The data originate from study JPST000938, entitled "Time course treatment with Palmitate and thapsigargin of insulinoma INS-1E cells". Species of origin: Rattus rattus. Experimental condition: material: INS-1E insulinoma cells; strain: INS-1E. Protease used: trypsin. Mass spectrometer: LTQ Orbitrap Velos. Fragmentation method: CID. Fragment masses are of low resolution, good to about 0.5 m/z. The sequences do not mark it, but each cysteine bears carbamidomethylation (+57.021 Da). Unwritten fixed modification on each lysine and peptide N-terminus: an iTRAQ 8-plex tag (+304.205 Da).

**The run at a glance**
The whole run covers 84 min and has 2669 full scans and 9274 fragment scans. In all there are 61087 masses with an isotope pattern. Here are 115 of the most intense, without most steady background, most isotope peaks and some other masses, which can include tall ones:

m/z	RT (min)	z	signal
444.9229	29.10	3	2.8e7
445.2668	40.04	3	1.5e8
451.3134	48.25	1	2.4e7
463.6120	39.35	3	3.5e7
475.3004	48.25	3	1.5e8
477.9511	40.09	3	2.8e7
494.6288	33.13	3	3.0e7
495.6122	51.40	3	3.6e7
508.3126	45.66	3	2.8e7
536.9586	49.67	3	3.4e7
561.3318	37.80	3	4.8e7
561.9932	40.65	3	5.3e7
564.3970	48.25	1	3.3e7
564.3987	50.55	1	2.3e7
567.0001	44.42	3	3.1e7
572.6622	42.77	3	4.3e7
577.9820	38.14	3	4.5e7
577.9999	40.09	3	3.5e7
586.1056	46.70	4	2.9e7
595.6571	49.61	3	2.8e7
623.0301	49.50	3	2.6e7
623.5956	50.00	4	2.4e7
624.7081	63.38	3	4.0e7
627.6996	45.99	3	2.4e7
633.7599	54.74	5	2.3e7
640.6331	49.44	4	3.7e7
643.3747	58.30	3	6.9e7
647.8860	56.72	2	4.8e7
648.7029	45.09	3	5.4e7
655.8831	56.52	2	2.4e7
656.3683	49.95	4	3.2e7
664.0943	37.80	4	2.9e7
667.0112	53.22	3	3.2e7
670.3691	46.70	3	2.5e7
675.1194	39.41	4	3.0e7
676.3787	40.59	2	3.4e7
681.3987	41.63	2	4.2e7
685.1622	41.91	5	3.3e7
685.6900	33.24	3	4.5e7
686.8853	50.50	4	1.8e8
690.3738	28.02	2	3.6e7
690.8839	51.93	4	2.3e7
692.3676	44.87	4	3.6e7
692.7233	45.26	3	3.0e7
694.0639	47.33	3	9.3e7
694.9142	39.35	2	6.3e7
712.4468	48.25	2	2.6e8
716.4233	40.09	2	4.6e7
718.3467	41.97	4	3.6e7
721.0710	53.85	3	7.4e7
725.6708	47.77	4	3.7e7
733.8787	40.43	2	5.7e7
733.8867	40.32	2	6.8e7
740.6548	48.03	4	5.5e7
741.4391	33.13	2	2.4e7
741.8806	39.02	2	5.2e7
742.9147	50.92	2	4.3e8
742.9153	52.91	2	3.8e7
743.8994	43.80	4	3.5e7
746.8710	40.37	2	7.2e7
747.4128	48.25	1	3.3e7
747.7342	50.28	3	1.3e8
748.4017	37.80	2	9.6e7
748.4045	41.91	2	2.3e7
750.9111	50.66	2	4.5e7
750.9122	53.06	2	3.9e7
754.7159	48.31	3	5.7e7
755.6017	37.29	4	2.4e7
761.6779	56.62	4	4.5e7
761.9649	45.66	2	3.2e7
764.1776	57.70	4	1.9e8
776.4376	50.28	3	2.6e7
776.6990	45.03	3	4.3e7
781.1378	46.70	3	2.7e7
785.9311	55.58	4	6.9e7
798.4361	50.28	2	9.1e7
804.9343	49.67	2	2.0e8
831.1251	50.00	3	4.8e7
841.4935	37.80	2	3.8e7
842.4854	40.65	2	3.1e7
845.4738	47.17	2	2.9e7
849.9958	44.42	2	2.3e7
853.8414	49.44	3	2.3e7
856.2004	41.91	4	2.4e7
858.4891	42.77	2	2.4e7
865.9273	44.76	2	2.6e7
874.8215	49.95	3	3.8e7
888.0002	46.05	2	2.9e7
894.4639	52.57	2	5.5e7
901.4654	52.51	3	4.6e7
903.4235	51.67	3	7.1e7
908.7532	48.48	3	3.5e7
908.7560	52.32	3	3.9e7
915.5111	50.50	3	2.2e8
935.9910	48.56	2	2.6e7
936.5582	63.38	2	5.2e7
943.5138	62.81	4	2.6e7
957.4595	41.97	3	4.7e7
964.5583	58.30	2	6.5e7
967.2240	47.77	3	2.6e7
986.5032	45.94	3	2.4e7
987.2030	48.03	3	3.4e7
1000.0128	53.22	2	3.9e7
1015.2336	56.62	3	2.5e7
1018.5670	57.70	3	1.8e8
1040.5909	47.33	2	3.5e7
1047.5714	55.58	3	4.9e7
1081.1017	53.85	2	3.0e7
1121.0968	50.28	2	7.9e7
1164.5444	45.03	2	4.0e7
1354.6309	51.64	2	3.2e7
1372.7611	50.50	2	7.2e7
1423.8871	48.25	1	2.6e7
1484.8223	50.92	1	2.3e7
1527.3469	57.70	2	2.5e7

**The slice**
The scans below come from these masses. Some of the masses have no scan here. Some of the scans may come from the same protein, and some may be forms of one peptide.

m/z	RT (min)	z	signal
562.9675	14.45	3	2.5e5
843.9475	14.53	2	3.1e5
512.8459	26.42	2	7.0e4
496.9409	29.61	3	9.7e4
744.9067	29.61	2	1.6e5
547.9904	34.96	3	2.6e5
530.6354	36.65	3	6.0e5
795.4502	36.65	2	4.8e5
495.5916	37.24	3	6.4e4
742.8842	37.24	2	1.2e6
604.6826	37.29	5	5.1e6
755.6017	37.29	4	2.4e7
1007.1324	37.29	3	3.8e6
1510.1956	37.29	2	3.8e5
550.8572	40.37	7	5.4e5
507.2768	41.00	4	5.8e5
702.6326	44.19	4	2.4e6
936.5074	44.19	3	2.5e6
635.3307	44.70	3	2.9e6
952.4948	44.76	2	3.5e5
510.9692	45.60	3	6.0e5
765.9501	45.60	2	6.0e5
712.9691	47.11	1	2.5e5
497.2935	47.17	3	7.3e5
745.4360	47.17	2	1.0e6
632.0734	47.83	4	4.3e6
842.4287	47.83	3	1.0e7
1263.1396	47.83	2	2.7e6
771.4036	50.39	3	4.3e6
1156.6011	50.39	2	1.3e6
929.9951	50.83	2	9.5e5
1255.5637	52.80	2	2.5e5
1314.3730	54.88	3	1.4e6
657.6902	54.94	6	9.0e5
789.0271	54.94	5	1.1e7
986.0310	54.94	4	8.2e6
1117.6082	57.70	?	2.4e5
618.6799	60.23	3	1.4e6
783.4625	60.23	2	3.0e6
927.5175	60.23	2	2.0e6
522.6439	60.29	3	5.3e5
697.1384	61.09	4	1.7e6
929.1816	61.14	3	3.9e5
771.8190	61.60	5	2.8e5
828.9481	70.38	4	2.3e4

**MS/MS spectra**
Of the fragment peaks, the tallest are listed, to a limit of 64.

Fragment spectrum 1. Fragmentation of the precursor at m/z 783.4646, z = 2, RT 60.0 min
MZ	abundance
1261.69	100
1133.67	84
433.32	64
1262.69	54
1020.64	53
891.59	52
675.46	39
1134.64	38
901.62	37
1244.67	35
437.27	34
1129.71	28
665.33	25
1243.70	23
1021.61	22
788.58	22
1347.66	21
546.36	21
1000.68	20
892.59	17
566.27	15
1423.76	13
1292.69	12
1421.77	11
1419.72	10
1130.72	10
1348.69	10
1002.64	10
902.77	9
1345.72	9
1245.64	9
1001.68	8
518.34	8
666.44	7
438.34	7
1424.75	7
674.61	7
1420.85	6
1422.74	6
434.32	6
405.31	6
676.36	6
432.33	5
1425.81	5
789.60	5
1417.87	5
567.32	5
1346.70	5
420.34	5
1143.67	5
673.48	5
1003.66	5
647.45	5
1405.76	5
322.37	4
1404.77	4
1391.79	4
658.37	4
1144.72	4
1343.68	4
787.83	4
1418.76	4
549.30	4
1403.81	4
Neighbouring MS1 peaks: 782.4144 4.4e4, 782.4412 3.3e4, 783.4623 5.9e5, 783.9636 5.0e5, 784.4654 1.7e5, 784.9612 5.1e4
Candidates: {"QLELLVEYVR": 0.99}
Peak identities:
m/z 1133.67: y9
m/z 433.32: b1
m/z 1020.64: y8
m/z 891.59: y7
m/z 675.46: b3
m/z 1134.64: y9 iso1
m/z 901.62: b5
m/z 437.27: y3
m/z 1129.71: b7
m/z 665.33: y5
m/z 1021.61: y8 iso1
m/z 788.58: b4
m/z 546.36: b2
m/z 1000.68: b6
m/z 892.59: y7 iso1
m/z 566.27: y4
m/z 1292.69: b8
m/z 1130.72: b7 iso1
m/z 1002.64: y8-H2O
m/z 902.77: b5 iso1
m/z 1001.68: b6 iso1
m/z 518.34: a2
m/z 666.44: y5 iso1
m/z 438.34: y3 iso1
m/z 434.32: b1 iso1
m/z 405.31: a1
m/z 676.36: b3 iso1
m/z 789.60: b4 iso1
m/z 420.34: y3-NH3
m/z 1391.79: b9
m/z 658.37: b3-NH3
m/z 549.30: y4-NH3

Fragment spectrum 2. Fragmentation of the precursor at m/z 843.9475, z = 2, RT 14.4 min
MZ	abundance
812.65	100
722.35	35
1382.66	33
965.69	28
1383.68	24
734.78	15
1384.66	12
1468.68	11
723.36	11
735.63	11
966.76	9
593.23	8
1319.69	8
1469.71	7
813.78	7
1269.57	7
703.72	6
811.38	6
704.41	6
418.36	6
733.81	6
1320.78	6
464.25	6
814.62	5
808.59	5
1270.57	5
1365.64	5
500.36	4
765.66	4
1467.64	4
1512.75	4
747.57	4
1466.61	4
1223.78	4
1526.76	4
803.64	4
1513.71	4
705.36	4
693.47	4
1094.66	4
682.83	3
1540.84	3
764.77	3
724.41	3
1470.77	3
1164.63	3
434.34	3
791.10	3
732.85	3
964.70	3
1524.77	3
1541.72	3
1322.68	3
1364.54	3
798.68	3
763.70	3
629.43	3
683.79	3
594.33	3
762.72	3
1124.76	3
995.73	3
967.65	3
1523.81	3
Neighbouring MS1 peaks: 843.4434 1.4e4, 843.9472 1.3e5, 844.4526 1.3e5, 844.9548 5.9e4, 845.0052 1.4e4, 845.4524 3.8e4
Candidates: {"LKDEECER": 0.99}
Peak identities:
m/z 722.35: y5
m/z 965.69: b3
m/z 723.36: y5 iso1
m/z 966.76: b3 iso1
m/z 593.23: y4
m/z 1269.57: y7
m/z 704.41: y5-H2O
m/z 418.36: b1
m/z 464.25: y3
m/z 1270.57: y7 iso1
m/z 1512.75: b7
m/z 1223.78: b5
m/z 1513.71: b7 iso1
m/z 1094.66: b4
m/z 594.33: y4 iso1

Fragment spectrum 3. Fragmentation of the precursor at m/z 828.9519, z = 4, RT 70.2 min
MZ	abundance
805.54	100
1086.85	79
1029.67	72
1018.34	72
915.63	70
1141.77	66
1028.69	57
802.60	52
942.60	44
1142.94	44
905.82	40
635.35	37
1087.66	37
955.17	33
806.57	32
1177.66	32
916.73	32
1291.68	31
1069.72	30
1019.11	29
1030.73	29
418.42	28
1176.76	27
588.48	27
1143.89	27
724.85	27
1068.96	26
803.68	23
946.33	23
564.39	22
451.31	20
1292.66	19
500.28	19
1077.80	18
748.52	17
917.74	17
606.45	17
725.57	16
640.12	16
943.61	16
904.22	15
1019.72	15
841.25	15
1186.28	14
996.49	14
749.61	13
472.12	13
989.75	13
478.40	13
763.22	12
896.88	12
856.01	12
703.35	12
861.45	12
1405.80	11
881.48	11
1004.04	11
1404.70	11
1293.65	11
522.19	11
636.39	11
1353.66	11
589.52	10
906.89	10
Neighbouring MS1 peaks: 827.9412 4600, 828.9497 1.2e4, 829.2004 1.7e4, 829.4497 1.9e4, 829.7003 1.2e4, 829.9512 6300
Candidates: {"ITSPVLIIHGTEDEVIDFSHGLALFER": 0.99}
Peak identities:
m/z 805.54: y7
m/z 1086.85: y19++
m/z 1029.67: y9
m/z 1018.34: y18++
m/z 915.63: b6
m/z 1141.77: b8
m/z 1028.69: b7
m/z 802.60: b5
m/z 942.60: y8
m/z 905.82: b14++
m/z 635.35: y5
m/z 955.17: b15++
m/z 806.57: y7 iso1
m/z 916.73: b6 iso1
m/z 1291.68: y11
m/z 1030.73: y9 iso1
m/z 418.42: b1
m/z 1176.76: y10
m/z 588.48: b3-H2O
m/z 803.68: b5 iso1
m/z 946.33: b15-H2O++
m/z 564.39: y4
m/z 451.31: y3
m/z 1292.66: y11 iso1
m/z 748.52: y6
m/z 606.45: b3
m/z 640.12: b9++
m/z 943.61: y8 iso1
m/z 841.25: b13++
m/z 1186.28: b19++
m/z 989.75: y17++
m/z 703.35: b4 or y12++
m/z 1405.80: y12 iso1
m/z 1404.70: y12
m/z 636.39: y5 iso1
m/z 589.52: b3-H2O iso1

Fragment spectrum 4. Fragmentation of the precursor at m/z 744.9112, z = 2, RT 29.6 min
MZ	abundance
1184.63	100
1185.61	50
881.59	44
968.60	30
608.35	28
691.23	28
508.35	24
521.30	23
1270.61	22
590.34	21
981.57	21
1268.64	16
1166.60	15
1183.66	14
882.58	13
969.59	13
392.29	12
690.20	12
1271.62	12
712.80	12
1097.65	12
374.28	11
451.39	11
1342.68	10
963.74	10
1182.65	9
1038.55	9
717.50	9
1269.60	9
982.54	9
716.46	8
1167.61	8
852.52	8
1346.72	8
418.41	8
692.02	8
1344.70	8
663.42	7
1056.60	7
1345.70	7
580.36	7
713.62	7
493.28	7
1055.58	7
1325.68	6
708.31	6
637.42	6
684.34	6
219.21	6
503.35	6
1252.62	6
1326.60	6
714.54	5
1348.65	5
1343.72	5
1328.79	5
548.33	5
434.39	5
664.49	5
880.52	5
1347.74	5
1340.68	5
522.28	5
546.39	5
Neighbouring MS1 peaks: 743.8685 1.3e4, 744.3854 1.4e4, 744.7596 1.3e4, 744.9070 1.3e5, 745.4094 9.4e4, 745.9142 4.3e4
Candidates: {"SESPFEGK": 0.99}
Peak identities:
m/z 881.59: y5
m/z 968.60: y6
m/z 608.35: b3
m/z 508.35: y2
m/z 521.30: b2
m/z 590.34: b3-H2O
m/z 981.57: b6
m/z 882.58: y5 iso1
m/z 969.59: y6 iso1
m/z 392.29: b1
m/z 1097.65: y7
m/z 451.39: y1
m/z 1038.55: b7
m/z 982.54: b6 iso1
m/z 852.52: b5
m/z 580.36: a3
m/z 493.28: a2
m/z 637.42: y3
m/z 503.35: b2-H2O
m/z 434.39: y1-NH3
m/z 522.28: b2 iso1

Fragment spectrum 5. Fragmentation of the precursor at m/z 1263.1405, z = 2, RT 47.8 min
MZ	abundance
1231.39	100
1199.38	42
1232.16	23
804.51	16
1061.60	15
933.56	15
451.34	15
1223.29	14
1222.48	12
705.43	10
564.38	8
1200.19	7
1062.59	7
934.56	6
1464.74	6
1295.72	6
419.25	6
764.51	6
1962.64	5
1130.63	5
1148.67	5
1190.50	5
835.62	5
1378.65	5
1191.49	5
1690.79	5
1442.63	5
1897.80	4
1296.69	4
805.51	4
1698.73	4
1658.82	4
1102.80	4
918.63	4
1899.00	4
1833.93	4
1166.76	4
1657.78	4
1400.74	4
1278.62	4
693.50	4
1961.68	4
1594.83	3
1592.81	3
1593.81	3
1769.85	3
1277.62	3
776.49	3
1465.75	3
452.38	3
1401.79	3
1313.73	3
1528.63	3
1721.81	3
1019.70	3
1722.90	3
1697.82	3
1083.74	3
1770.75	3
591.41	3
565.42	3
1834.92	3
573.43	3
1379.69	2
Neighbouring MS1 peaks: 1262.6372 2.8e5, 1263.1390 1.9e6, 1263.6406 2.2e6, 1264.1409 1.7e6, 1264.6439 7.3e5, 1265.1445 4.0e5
Candidates: {"NATNVEQSFM(ox)TM(ox)AAEIK": 0.99}
Peak identities:
m/z 804.51: b5
m/z 1061.60: b7
m/z 933.56: b6
m/z 451.34: y1
m/z 705.43: b4
m/z 564.38: y2
m/z 1062.59: b7 iso1
m/z 934.56: b6 iso1
m/z 1464.74: y10
m/z 1295.72: b9
m/z 419.25: b1
m/z 764.51: y4
m/z 1130.63: b8-H2O
m/z 1148.67: b8
m/z 835.62: y5
m/z 1690.79: b12
m/z 1442.63: b10
m/z 1296.69: b9 iso1
m/z 805.51: b5 iso1
m/z 1278.62: b9-NH3
m/z 693.50: y3
m/z 1592.81: y11
m/z 1593.81: y11 iso1
m/z 1277.62: b9-H2O
m/z 776.49: a5
m/z 1465.75: y10 iso1
m/z 452.38: y1 iso1
m/z 1721.81: y12
m/z 1722.90: y12 iso1
m/z 1083.74: y7
m/z 591.41: b3
m/z 565.42: y2 iso1
m/z 573.43: b3-H2O

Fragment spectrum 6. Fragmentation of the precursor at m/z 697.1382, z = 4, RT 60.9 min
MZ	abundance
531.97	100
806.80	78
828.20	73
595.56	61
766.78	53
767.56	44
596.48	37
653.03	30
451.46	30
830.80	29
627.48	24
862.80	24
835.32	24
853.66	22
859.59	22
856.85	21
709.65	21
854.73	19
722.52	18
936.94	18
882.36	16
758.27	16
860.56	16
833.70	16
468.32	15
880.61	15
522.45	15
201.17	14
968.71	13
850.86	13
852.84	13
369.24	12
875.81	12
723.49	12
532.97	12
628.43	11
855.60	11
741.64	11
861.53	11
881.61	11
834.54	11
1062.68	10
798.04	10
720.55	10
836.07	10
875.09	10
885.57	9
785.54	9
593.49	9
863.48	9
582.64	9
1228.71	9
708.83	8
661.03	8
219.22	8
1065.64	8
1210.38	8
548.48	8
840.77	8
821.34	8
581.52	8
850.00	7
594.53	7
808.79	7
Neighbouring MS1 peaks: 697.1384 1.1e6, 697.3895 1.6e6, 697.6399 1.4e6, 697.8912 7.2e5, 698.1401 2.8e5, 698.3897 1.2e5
Candidates: {"YLRIPDEIIDM(ox)VREEAAK": 0.99}
Peak identities:
m/z 531.97: b6++
m/z 766.78: b10++
m/z 653.03: b8++
m/z 451.46: y1
m/z 627.48: y8++
m/z 862.80: y12++
m/z 709.65: b9++ or a3
m/z 722.52: y4
m/z 468.32: b1
m/z 522.45: y2
m/z 369.24: b3++
m/z 741.64: y10++
m/z 1062.68: b6
m/z 798.04: y11++
m/z 720.55: b3-NH3
m/z 593.49: y3
m/z 840.77: b11++
m/z 581.52: b2

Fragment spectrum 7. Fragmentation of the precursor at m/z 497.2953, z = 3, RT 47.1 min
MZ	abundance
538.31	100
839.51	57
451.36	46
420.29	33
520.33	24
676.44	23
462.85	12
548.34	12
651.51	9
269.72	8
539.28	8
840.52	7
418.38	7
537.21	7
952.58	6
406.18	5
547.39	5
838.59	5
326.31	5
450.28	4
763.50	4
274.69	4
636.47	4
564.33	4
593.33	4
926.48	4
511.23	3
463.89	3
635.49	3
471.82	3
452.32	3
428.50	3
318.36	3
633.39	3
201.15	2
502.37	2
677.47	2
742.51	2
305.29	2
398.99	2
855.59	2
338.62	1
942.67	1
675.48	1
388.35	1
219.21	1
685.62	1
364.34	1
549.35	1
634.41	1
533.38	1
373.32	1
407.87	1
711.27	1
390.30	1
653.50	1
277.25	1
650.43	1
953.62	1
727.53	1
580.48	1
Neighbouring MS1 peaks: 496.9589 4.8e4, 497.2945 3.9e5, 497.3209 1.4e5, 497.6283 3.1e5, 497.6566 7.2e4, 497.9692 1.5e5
Candidates: {"IEEYISK": 0.99}
Peak identities:
m/z 538.31: y2
m/z 839.51: b4
m/z 451.36: y1
m/z 420.29: b4++
m/z 520.33: b6++ or y2-H2O
m/z 676.44: b3
m/z 651.51: y3
m/z 269.72: y2++
m/z 539.28: y2 iso1
m/z 840.52: b4 iso1
m/z 418.38: b1
m/z 952.58: b5
m/z 547.39: b2
m/z 326.31: y3++
m/z 452.32: y1 iso1
m/z 633.39: y3-H2O
m/z 677.47: b3 iso1
m/z 634.41: y3-H2O iso1
m/z 953.62: b5 iso1

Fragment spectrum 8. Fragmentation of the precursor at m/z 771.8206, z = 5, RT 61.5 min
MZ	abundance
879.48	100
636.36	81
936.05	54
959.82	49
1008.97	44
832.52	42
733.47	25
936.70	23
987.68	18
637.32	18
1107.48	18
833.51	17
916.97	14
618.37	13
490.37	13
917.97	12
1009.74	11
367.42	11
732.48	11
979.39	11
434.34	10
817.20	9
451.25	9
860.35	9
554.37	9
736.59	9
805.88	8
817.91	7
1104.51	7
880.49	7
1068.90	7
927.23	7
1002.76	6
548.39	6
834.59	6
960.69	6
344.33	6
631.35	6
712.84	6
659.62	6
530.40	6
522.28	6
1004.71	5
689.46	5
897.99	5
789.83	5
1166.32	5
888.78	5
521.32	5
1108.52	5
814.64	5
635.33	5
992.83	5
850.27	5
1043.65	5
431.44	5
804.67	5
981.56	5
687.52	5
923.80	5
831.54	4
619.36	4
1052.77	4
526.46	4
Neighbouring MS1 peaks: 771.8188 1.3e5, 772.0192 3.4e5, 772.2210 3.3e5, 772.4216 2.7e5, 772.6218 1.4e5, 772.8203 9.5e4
Candidates: {"ESDPVM(ox)AGIGEEIAHFQKELEELKAR": 0.99}
Peak identities:
m/z 879.48: y17+++
m/z 636.36: b3
m/z 936.05: y19+++
m/z 959.82: y20+++
m/z 1008.97: y21+++
m/z 832.52: b5
m/z 733.47: b4
m/z 637.32: b3 iso1
m/z 1107.48: b8
m/z 833.51: b5 iso1
m/z 916.97: y18+++
m/z 618.37: b3-H2O
m/z 490.37: b6++
m/z 367.42: b4++
m/z 979.39: b6 or b21+++
m/z 434.34: b1
m/z 817.20: y15+++
m/z 860.35: b14++ or y16+++
m/z 554.37: b8++
m/z 736.59: y13+++
m/z 521.32: b2
m/z 1108.52: b8 iso1
m/z 619.36: b3-H2O iso1

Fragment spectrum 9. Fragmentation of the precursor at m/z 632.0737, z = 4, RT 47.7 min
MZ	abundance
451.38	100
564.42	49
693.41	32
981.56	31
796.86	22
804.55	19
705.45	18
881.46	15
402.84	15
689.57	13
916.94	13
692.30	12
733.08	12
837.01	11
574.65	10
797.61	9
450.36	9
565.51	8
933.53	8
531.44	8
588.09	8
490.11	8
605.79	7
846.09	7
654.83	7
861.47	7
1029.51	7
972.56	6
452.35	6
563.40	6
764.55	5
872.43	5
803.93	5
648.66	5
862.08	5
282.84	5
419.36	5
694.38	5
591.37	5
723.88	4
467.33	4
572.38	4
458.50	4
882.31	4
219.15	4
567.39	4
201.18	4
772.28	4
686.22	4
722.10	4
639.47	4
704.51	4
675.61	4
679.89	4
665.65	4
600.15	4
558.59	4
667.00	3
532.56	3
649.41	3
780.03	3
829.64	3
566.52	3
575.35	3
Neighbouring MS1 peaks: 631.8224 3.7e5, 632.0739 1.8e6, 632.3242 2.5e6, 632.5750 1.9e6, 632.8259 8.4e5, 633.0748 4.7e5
Same neutral mass as scan 5, in a different charge state and at about the same time. Recurring here: scan 5's b3, b4, b5, b6, y1, y2, y3 and y4.
Candidates: {"NATNVEQSFM(ox)TM(ox)AAEIK": 0.99}
Peak identities:
m/z 451.38: y1
m/z 564.42: y2
m/z 693.41: y3
m/z 981.56: b15++
m/z 796.86: y11++
m/z 804.55: b5
m/z 705.45: b4
m/z 881.46: b13++
m/z 402.84: b5++
m/z 689.57: y9++
m/z 916.94: b14++
m/z 733.08: y10++
m/z 837.01: b12-H2O++
m/z 574.65: b8++
m/z 565.51: y2 iso1
m/z 933.53: b6
m/z 861.47: y12++
m/z 452.35: y1 iso1
m/z 563.40: a3
m/z 764.55: y4
m/z 419.36: b1
m/z 694.38: y3 iso1
m/z 591.37: b3

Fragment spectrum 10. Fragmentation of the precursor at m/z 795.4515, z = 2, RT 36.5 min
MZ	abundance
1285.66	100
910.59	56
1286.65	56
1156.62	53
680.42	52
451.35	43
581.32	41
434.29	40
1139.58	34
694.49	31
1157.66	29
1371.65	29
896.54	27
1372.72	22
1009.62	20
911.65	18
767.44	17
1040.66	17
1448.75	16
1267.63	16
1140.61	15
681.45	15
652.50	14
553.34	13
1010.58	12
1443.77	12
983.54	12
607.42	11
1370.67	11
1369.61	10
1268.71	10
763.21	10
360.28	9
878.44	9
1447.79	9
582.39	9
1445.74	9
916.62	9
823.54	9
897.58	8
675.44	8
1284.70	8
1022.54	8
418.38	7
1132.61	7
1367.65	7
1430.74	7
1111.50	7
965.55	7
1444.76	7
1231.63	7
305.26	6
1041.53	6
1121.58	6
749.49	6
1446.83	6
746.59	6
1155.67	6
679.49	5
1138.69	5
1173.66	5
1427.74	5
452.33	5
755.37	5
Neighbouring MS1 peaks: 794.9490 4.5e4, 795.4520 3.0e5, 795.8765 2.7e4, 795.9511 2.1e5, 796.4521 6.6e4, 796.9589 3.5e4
Candidates: {"EFVSESGVK": 0.99}
Peak identities:
m/z 910.59: y6
m/z 1156.62: y8
m/z 680.42: b3
m/z 451.35: y1
m/z 581.32: b2
m/z 434.29: b1
m/z 1139.58: b8
m/z 694.49: y4
m/z 1157.66: y8 iso1
m/z 896.54: b5
m/z 1009.62: y7
m/z 911.65: y6 iso1
m/z 767.44: b4
m/z 1040.66: b7
m/z 1140.61: b8 iso1
m/z 681.45: b3 iso1
m/z 652.50: a3
m/z 553.34: a2
m/z 1010.58: y7 iso1
m/z 983.54: b6
m/z 607.42: y3
m/z 878.44: b5-H2O
m/z 582.39: b2 iso1
m/z 823.54: y5
m/z 897.58: b5 iso1
m/z 1022.54: b7-H2O
m/z 965.55: b6-H2O
m/z 1041.53: b7 iso1
m/z 1121.58: b8-H2O
m/z 749.49: b4-H2O
m/z 1138.69: y8-H2O
m/z 452.33: y1 iso1

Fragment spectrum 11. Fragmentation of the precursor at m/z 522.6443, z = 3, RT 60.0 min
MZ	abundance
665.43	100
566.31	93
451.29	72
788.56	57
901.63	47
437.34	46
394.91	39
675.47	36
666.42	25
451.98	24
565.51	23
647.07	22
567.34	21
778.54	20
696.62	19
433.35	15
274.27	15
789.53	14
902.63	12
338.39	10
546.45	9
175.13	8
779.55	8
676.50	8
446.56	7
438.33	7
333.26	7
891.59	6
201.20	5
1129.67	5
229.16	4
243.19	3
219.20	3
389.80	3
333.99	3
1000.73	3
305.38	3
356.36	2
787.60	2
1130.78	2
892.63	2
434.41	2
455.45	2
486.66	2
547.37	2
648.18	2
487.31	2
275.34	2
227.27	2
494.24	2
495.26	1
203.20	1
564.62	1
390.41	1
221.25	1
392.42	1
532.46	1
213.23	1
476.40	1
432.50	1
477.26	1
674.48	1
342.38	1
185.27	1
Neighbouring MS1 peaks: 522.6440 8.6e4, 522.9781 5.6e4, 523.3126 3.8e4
The same neutral mass as scan 1, in a different charge state and at about the same time. Recurring here: scan 1's b4, b5, b6, b7, y3, y4, y5 and y7.
Candidates: {"QLELLVEYVR": 0.99}
Peak identities:
m/z 665.43: y5
m/z 566.31: y4
m/z 451.29: b5++
m/z 788.56: b4
m/z 901.63: b5
m/z 437.34: y3
m/z 394.91: b4++
m/z 675.47: b3
m/z 666.42: y5 iso1
m/z 565.51: b7++
m/z 647.07: b8++
m/z 778.54: y6
m/z 696.62: b9++
m/z 433.35: b1
m/z 274.27: y2
m/z 789.53: b4 iso1
m/z 902.63: b5 iso1
m/z 338.39: b3++
m/z 546.45: b2
m/z 175.13: y1
m/z 779.55: y6 iso1
m/z 676.50: b3 iso1
m/z 446.56: y7++
m/z 438.33: y3 iso1
m/z 333.26: y5++
m/z 891.59: y7
m/z 1129.67: b7
m/z 219.20: y3++
m/z 389.80: y6++
m/z 1000.73: b6
m/z 1130.78: b7 iso1
m/z 892.63: y7 iso1
m/z 434.41: b1 iso1
m/z 547.37: b2 iso1

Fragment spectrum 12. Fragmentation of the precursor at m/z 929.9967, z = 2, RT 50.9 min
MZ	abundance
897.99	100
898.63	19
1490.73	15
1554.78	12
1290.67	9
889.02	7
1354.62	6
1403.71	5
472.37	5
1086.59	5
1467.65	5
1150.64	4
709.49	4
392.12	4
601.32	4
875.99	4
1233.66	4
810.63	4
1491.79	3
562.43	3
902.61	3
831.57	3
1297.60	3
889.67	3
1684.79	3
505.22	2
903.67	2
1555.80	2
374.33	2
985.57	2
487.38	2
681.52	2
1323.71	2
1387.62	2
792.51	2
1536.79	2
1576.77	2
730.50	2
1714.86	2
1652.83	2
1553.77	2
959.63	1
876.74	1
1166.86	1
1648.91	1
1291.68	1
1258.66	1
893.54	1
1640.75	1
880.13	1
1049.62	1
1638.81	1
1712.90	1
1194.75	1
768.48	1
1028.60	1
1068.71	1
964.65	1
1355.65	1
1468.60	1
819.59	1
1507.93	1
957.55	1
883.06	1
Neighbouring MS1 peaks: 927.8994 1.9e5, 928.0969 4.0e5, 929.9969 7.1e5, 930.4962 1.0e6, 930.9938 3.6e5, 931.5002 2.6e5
Candidates: {"SLGFTM(ox)ATEEAIIR": 0.99}
Peak identities:
m/z 1554.78: b12-NH3
m/z 1354.62: y12
m/z 472.37: y4
m/z 1467.65: y13
m/z 1150.64: y10
m/z 709.49: b4
m/z 392.12: b1
m/z 601.32: y5
m/z 810.63: b5
m/z 562.43: b3
m/z 902.61: y8
m/z 831.57: y7
m/z 1297.60: y11
m/z 1684.79: b13
m/z 505.22: b2
m/z 1555.80: b12-NH3 iso1
m/z 487.38: b2-H2O
m/z 1355.65: y12 iso1
m/z 1468.60: y13 iso1

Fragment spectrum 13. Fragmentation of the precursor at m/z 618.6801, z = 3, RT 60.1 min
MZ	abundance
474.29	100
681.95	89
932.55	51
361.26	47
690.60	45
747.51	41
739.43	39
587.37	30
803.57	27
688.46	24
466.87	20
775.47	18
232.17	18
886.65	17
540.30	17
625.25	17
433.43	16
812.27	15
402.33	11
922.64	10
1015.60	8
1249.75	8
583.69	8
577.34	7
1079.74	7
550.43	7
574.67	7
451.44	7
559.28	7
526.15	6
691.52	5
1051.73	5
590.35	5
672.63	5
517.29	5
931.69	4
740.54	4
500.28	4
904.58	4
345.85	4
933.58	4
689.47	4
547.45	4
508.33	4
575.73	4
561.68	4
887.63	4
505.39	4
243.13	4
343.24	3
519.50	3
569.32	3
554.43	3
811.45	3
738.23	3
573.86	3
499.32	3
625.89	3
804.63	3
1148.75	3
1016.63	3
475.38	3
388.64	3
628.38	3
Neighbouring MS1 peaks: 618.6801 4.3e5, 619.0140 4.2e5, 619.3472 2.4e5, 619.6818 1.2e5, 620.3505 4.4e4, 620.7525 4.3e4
Candidates: {"QGSLIEFSTILEGR": 0.99}
Peak identities:
m/z 474.29: y4
m/z 681.95: b10-H2O++
m/z 932.55: b6
m/z 361.26: y3
m/z 690.60: b4
m/z 747.51: b11++
m/z 587.37: y5
m/z 803.57: b5
m/z 688.46: y6
m/z 466.87: b6++
m/z 775.47: y7
m/z 232.17: y2
m/z 540.30: b7++
m/z 625.25: b9-H2O++
m/z 433.43: b1
m/z 812.27: b12++
m/z 402.33: b5++
m/z 922.64: y8
m/z 1249.75: b9-H2O
m/z 577.34: b3
m/z 1079.74: b7
m/z 559.28: b3-H2O
m/z 691.52: b4 iso1
m/z 933.58: b6 iso1
m/z 689.47: y6 iso1
m/z 343.24: y3-H2O
m/z 569.32: y5-H2O
m/z 804.63: b5 iso1
m/z 475.38: y4 iso1

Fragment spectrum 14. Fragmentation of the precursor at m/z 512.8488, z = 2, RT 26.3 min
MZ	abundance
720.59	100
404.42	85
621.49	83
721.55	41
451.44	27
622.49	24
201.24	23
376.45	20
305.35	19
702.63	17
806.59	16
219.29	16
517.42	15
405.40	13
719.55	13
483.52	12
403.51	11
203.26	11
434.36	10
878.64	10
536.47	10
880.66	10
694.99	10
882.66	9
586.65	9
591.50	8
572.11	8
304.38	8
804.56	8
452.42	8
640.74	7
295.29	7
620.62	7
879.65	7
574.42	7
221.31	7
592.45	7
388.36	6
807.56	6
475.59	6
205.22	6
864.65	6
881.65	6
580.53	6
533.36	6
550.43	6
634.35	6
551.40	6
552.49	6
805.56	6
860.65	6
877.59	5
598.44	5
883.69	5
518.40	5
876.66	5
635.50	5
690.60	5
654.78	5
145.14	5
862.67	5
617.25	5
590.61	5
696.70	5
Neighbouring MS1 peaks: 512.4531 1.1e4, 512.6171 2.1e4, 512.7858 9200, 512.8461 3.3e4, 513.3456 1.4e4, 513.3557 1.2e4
Candidates: none found

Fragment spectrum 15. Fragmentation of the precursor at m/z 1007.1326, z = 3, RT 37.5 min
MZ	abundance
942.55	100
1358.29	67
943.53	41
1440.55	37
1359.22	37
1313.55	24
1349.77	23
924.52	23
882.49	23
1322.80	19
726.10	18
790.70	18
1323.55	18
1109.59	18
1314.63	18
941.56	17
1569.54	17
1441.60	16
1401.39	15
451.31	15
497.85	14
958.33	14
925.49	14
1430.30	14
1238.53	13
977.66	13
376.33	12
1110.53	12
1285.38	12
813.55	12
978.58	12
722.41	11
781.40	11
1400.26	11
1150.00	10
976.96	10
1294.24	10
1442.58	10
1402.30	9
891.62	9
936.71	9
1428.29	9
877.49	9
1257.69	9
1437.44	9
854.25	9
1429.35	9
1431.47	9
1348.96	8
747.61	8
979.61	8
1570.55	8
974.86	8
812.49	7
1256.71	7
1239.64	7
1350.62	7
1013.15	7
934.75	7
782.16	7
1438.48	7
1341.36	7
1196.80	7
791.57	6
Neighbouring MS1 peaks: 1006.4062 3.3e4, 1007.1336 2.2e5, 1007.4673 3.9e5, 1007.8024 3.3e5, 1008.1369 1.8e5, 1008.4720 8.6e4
Candidates: {"AGCECLNESDEHGFDNCLRK": 0.99}
Peak identities:
m/z 1440.55: b10
m/z 1313.55: y8
m/z 1322.80: y19++
m/z 726.10: y9++
m/z 790.70: y10++
m/z 1109.59: y6
m/z 1314.63: y8 iso1
m/z 1569.54: b11
m/z 1441.60: b10 iso1
m/z 451.31: y1
m/z 497.85: y5++
m/z 1238.53: b8
m/z 376.33: b1
m/z 1110.53: y6 iso1
m/z 1285.38: b19++ or y18-H2O++
m/z 722.41: b4
m/z 781.40: y10-H2O++
m/z 1150.00: y16++
m/z 1294.24: y18++
m/z 891.62: y12++
m/z 854.25: b12++ or a5
m/z 1570.55: b11 iso1
m/z 1256.71: y7
m/z 1013.15: y14++

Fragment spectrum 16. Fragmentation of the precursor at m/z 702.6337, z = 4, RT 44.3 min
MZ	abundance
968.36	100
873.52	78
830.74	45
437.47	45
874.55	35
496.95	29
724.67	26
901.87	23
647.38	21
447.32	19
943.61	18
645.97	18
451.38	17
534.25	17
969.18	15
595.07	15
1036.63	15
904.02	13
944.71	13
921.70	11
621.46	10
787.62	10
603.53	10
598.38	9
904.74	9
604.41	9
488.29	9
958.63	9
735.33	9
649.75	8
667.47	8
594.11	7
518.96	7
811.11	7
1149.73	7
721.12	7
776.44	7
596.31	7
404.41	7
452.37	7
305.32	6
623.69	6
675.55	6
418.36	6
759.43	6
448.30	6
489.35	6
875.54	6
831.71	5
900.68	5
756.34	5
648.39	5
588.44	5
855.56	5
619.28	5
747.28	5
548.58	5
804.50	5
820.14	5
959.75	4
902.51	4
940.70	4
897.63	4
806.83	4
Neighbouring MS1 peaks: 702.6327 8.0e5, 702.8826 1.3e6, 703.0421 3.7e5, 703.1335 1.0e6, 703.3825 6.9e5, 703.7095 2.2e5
Candidates: {"VGVKPVGSDPDFQPELSGAGSR": 0.99}
Peak identities:
m/z 968.36: b13++
m/z 873.52: y9
m/z 830.74: b11++
m/z 437.47: y9++
m/z 874.55: y9 iso1
m/z 496.95: b4++
m/z 724.67: b9++
m/z 647.38: y7
m/z 447.32: y5
m/z 534.25: y6
m/z 595.07: b6++
m/z 904.02: b12++
m/z 776.44: y8
m/z 404.41: b1
m/z 759.43: y8-NH3
m/z 448.30: y5 iso1
m/z 648.39: y7 iso1
m/z 855.56: y9-H2O

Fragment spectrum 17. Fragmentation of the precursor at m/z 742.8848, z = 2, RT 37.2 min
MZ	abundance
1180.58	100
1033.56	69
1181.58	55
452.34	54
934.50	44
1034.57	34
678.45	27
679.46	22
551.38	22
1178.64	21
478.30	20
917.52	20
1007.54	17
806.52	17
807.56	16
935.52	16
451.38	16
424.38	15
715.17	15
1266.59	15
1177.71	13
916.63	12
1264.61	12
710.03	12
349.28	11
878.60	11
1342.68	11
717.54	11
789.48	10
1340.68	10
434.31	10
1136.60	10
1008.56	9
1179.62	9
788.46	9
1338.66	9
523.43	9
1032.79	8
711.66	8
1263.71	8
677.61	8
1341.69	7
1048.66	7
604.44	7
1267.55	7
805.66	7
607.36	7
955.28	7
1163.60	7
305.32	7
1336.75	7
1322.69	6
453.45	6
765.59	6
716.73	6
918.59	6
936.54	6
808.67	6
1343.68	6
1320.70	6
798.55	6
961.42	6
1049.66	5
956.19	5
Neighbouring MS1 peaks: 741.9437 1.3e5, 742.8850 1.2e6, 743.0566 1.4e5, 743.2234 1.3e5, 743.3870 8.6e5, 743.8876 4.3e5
Candidates: {"FVQQAEESSR": 0.99}
Peak identities:
m/z 1033.56: y9
m/z 452.34: b1
m/z 934.50: y8
m/z 1034.57: y9 iso1
m/z 678.45: y6
m/z 679.46: b3
m/z 551.38: b2
m/z 478.30: y4
m/z 917.52: y8-NH3
m/z 1007.54: b6
m/z 806.52: y7
m/z 807.56: b4
m/z 935.52: y8 iso1
m/z 424.38: a1
m/z 349.28: y3
m/z 878.60: b5
m/z 789.48: b4-H2O
m/z 1136.60: b7
m/z 1008.56: b6 iso1
m/z 788.46: y7-H2O
m/z 523.43: a2
m/z 607.36: y5
m/z 453.45: b1 iso1
m/z 918.59: y8-NH3 iso1
m/z 808.67: b4 iso1

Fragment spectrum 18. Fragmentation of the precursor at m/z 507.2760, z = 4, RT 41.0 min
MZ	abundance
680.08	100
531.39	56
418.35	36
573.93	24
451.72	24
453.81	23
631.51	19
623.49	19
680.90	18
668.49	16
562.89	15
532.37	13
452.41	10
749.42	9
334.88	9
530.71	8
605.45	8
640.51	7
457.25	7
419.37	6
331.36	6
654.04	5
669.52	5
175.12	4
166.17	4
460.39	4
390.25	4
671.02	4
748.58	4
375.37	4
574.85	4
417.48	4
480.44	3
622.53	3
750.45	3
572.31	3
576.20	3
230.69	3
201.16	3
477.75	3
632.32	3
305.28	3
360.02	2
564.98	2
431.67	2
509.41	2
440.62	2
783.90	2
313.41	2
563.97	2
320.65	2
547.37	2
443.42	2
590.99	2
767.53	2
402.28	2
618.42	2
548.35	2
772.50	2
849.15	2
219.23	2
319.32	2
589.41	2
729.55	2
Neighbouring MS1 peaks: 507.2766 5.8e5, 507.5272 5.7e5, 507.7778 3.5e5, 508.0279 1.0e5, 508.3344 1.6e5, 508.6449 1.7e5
Candidates: {"LIHPDEDISLEERR": 0.99}
Peak identities:
m/z 680.08: y11++
m/z 531.39: b2
m/z 418.35: b1
m/z 573.93: y9++
m/z 451.72: y7++
m/z 453.81: y11+++
m/z 631.51: y10++
m/z 668.49: b3
m/z 562.89: b7++
m/z 532.37: b2 iso1
m/z 334.88: b3++
m/z 640.51: a3
m/z 419.37: b1 iso1
m/z 331.36: y2
m/z 669.52: b3 iso1
m/z 175.12: y1
m/z 166.17: y2++
m/z 460.39: y3
m/z 390.25: a1
m/z 572.31: y4-NH3
m/z 230.69: y3++
m/z 509.41: y8++

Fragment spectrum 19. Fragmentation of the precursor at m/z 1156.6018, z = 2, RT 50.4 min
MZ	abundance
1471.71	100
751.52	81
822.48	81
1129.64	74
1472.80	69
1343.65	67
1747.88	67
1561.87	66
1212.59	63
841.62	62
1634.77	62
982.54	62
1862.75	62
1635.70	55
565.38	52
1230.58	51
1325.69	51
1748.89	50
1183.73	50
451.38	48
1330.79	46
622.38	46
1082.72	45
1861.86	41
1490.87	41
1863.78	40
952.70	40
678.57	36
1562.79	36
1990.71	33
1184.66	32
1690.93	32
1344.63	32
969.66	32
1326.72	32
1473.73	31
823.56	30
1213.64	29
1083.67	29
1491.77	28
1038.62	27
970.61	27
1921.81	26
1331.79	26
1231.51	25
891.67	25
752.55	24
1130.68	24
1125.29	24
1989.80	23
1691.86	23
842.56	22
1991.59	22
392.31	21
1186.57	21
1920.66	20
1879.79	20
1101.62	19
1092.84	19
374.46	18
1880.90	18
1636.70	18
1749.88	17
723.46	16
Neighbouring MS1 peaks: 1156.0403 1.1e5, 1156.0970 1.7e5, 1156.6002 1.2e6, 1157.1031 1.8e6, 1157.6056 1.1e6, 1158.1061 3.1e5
Candidates: {"STEEACFTLQYLNK": 0.99}
Peak identities:
m/z 1471.71: b10
m/z 751.52: b4
m/z 822.48: b5
m/z 1129.64: b7
m/z 1472.80: b10 iso1
m/z 1343.65: b9
m/z 1747.88: b12
m/z 1561.87: y10
m/z 1212.59: b8-H2O
m/z 841.62: y4
m/z 1634.77: b11
m/z 982.54: b6
m/z 1635.70: b11 iso1
m/z 565.38: y2
m/z 1230.58: b8
m/z 1325.69: b9-H2O
m/z 1748.89: b12 iso1
m/z 1183.73: y7
m/z 451.38: y1
m/z 1330.79: y8
m/z 622.38: b3
m/z 1082.72: y6
m/z 1861.86: b13
m/z 1490.87: y9
m/z 678.57: y3
m/z 1562.79: y10 iso1
m/z 1184.66: y7 iso1
m/z 1690.93: y11
m/z 1344.63: b9 iso1
m/z 969.66: y5
m/z 1326.72: b9-H2O iso1
m/z 1213.64: b8-H2O iso1
m/z 1083.67: y6 iso1
m/z 1491.77: y9 iso1
m/z 1331.79: y8 iso1
m/z 1231.51: b8 iso1
m/z 752.55: b4 iso1
m/z 1130.68: b7 iso1
m/z 1691.86: y11 iso1
m/z 842.56: y4 iso1
m/z 392.31: b1
m/z 1101.62: a7
m/z 723.46: a4

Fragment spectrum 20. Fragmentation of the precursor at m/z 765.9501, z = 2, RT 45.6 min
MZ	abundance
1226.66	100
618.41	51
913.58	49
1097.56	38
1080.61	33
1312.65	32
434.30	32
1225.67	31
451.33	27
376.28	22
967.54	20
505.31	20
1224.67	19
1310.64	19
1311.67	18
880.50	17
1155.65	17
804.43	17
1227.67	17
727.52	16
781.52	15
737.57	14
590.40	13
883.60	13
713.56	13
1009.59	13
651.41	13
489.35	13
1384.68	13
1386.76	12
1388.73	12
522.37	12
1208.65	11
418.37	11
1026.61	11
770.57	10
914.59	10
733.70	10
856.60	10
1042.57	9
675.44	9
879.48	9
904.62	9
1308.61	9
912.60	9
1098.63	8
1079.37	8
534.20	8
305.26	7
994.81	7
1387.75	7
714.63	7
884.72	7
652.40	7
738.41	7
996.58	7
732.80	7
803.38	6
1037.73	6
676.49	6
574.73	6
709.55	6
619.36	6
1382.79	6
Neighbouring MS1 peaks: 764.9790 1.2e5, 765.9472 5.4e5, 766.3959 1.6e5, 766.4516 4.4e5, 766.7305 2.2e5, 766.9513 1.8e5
Candidates: {"EALGEYLK": 0.98}
Peak identities:
m/z 618.41: b3
m/z 913.58: y5
m/z 1097.56: y7
m/z 1080.61: b7
m/z 434.30: b1
m/z 451.33: y1
m/z 967.54: b6
m/z 505.31: b2
m/z 804.43: b5
m/z 727.52: y3
m/z 590.40: a3
m/z 1009.59: y6-NH3
m/z 1026.61: y6
m/z 914.59: y5 iso1
m/z 856.60: y4
m/z 675.44: b4
m/z 1098.63: y7 iso1
m/z 709.55: y3-H2O
m/z 619.36: b3 iso1

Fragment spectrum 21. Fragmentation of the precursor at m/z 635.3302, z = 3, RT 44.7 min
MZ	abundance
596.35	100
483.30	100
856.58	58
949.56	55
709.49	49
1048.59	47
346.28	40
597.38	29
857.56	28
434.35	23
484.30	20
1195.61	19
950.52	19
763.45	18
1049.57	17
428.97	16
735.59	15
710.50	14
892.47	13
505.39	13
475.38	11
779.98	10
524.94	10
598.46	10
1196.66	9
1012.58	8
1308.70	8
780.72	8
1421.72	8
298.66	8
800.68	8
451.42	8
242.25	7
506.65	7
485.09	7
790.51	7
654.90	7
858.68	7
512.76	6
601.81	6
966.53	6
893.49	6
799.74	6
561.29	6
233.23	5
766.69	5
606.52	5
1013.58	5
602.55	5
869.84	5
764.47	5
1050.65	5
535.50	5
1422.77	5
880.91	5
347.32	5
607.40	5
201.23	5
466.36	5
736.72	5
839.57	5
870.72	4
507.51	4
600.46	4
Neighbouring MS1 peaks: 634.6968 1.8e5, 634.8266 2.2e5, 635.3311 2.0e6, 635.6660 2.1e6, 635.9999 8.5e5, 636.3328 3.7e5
Candidates: {"EAEEEGVFILHGNR": 0.99}
Peak identities:
m/z 596.35: y5
m/z 483.30: y4
m/z 856.58: y7
m/z 949.56: b6
m/z 709.49: y6
m/z 1048.59: b7
m/z 346.28: y3
m/z 597.38: y5 iso1
m/z 857.56: y7 iso1
m/z 434.35: b1
m/z 484.30: y4 iso1
m/z 1195.61: b8
m/z 950.52: b6 iso1
m/z 763.45: b4
m/z 1049.57: b7 iso1
m/z 428.97: y7++
m/z 710.50: y6 iso1
m/z 892.47: b5
m/z 505.39: b2
m/z 475.38: b6++
m/z 779.98: b11++
m/z 524.94: b7++
m/z 1196.66: b8 iso1
m/z 1012.58: y9
m/z 1308.70: b9
m/z 1421.72: b10
m/z 298.66: y5++
m/z 242.25: y4++
m/z 654.90: b9++
m/z 893.49: b5 iso1
m/z 606.52: a3
m/z 1013.58: y9 iso1
m/z 764.47: b4 iso1
m/z 1422.77: b10 iso1
m/z 466.36: y4-NH3
m/z 839.57: y7-NH3

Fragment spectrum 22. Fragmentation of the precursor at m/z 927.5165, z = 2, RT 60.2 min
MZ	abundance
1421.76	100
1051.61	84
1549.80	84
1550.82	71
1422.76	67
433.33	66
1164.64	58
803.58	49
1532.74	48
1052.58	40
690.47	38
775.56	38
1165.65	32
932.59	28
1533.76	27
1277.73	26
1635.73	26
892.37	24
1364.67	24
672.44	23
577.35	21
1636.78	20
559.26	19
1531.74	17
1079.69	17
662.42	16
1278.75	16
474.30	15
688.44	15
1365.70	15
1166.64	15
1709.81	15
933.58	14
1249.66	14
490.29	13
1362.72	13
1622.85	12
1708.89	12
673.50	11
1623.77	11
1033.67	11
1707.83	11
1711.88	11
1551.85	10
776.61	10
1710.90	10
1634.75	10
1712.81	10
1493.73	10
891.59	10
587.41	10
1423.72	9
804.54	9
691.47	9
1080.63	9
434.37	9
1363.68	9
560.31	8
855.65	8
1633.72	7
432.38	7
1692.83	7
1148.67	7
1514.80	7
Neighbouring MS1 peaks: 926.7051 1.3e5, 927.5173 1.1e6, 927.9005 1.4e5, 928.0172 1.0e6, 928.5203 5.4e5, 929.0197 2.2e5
The same neutral mass as scan 13, at another charge and at about the same time. Recurring here: scan 13's b4, b5, b6, b7, y4, y5, y6 and y7.
Candidates: {"QGSLIEFSTILEGR": 0.99}
Peak identities:
m/z 1421.76: y13
m/z 1051.61: y9
m/z 1422.76: y13 iso1
m/z 433.33: b1
m/z 1164.64: y10
m/z 803.58: b5
m/z 1052.58: y9 iso1
m/z 690.47: b4
m/z 775.56: y7
m/z 1165.65: y10 iso1
m/z 932.59: b6
m/z 1277.73: y11
m/z 1364.67: y12
m/z 672.44: b4-H2O
m/z 577.35: b3
m/z 1079.69: b7
m/z 662.42: a4
m/z 1278.75: y11 iso1
m/z 474.30: y4
m/z 688.44: y6
m/z 1365.70: y12 iso1
m/z 933.58: b6 iso1
m/z 1249.66: b9-H2O
m/z 490.29: b2
m/z 1362.72: b10-H2O
m/z 1622.85: b12
m/z 1623.77: b12 iso1
m/z 776.61: y7 iso1
m/z 587.41: y5
m/z 804.54: b5 iso1
m/z 691.47: b4 iso1
m/z 1080.63: b7 iso1
m/z 434.37: b1 iso1
m/z 1363.68: b10-H2O iso1
m/z 1148.67: b8-H2O

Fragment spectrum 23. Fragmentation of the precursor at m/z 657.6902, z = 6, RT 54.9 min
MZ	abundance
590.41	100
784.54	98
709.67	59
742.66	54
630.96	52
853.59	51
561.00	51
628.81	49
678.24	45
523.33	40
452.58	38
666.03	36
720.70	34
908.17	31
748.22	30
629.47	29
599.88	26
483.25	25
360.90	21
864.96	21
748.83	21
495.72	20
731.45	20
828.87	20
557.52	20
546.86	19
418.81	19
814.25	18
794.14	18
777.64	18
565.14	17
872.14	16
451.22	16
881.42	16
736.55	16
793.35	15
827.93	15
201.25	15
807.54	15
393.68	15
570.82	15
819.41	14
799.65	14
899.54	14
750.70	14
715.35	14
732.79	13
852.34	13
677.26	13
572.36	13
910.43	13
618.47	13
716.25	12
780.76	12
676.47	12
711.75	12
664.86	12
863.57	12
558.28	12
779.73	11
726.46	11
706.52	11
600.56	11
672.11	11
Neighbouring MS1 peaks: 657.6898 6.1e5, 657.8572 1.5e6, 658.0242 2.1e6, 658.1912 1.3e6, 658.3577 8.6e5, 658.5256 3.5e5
Candidates: {"VKEYQVETIVDTLCTNM(ox)LSDKEQLR": 0.99}
Peak identities:
m/z 590.41: y7++
m/z 628.81: b5++
m/z 720.70: y9++
m/z 908.17: y12++
m/z 418.81: b2++
m/z 777.64: y10++
m/z 565.14: b4++

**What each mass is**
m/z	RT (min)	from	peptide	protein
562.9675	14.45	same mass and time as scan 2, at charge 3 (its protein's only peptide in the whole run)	LKDEECER	Rab3il1 (or a close relative) (rests on one peptide)
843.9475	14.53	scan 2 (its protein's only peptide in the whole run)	LKDEECER	Rab3il1 (or a close relative) (rests on one peptide)
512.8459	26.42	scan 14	not assigned	-
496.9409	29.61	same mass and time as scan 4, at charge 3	SESPFEGK	Map1b
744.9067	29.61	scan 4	SESPFEGK	Map1b
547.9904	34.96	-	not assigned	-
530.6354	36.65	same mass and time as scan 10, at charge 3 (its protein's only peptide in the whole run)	EFVSESGVK	Zfp512 (rests on one peptide)
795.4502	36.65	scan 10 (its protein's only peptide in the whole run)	EFVSESGVK	Zfp512 (rests on one peptide)
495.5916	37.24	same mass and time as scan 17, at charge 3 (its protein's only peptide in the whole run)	FVQQAEESSR	Pex13 (rests on one peptide)
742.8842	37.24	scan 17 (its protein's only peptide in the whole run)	FVQQAEESSR	Pex13 (rests on one peptide)
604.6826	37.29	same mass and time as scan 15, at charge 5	AGCECLNESDEHGFDNCLRK	Txnl1
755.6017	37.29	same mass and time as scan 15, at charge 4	AGCECLNESDEHGFDNCLRK	Txnl1
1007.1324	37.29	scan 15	AGCECLNESDEHGFDNCLRK	Txnl1
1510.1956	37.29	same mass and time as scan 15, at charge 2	AGCECLNESDEHGFDNCLRK	Txnl1
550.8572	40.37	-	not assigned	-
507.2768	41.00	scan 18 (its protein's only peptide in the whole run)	LIHPDEDISLEERR	Zfp207 (rests on one peptide)
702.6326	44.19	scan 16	VGVKPVGSDPDFQPELSGAGSR	Txnl1
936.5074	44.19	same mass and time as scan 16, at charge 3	VGVKPVGSDPDFQPELSGAGSR	Txnl1
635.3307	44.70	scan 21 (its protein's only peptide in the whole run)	EAEEEGVFILHGNR	Gxylt1 (rests on one peptide)
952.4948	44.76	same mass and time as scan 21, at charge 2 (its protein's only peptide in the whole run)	EAEEEGVFILHGNR	Gxylt1 (rests on one peptide)
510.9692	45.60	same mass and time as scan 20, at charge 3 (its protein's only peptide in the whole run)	EALGEYLK	Ahsa2 (rests on one peptide)
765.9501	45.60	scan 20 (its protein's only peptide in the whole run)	EALGEYLK	Ahsa2 (rests on one peptide)
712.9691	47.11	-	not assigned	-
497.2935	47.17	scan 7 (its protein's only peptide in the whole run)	IEEYISK	Prpf31 (rests on one peptide)
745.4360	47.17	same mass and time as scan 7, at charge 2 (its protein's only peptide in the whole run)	IEEYISK	Prpf31 (rests on one peptide)
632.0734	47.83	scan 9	NATNVEQSFM(ox)TM(ox)AAEIK	Rab1A
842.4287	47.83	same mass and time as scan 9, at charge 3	NATNVEQSFM(ox)TM(ox)AAEIK	Rab1A
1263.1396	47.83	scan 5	NATNVEQSFM(ox)TM(ox)AAEIK	Rab1A
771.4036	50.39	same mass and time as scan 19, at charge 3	STEEACFTLQYLNK	Map1b
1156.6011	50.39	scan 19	STEEACFTLQYLNK	Map1b
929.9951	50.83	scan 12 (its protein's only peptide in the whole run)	SLGFTM(ox)ATEEAIIR	Mvp (rests on one peptide)
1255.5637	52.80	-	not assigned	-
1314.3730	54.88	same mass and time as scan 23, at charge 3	VKEYQVETIVDTLCTNM(ox)LSDKEQLR	Cand1
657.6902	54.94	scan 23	VKEYQVETIVDTLCTNM(ox)LSDKEQLR	Cand1
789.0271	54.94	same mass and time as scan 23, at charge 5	VKEYQVETIVDTLCTNM(ox)LSDKEQLR	Cand1
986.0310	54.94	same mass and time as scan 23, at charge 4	VKEYQVETIVDTLCTNM(ox)LSDKEQLR	Cand1
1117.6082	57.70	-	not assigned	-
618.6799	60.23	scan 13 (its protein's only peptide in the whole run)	QGSLIEFSTILEGR	Wfs1 (rests on one peptide)
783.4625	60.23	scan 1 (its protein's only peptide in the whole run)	QLELLVEYVR	Uqcc1 (rests on one peptide)
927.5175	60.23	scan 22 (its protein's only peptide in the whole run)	QGSLIEFSTILEGR	Wfs1 (rests on one peptide)
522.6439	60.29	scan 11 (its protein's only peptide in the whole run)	QLELLVEYVR	Uqcc1 (rests on one peptide)
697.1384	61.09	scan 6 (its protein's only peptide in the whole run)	YLRIPDEIIDM(ox)VREEAAK	Lsm4 (rests on one peptide)
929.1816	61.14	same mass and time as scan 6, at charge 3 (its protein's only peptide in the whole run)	YLRIPDEIIDM(ox)VREEAAK	Lsm4 (rests on one peptide)
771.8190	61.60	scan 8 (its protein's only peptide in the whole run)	ESDPVM(ox)AGIGEEIAHFQKELEELKAR	Nup214 (rests on one peptide)
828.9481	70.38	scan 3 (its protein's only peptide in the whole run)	ITSPVLIIHGTEDEVIDFSHGLALFER	Abhd17b (rests on one peptide)

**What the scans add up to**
- Scans 4 and 19: 2 peptides of Microtubule-associated protein 1B (Map1b, P15205, Rattus norvegicus). These scans cover residues 377-390 and 1418-1425 of its 2461 residues.
- Scans 15 and 16: 2 peptides of Thioredoxin-like protein 1 (Txnl1, Q920J4, Rattus norvegicus). These scans cover residues 2-23 and 133-152 of its 289 residues.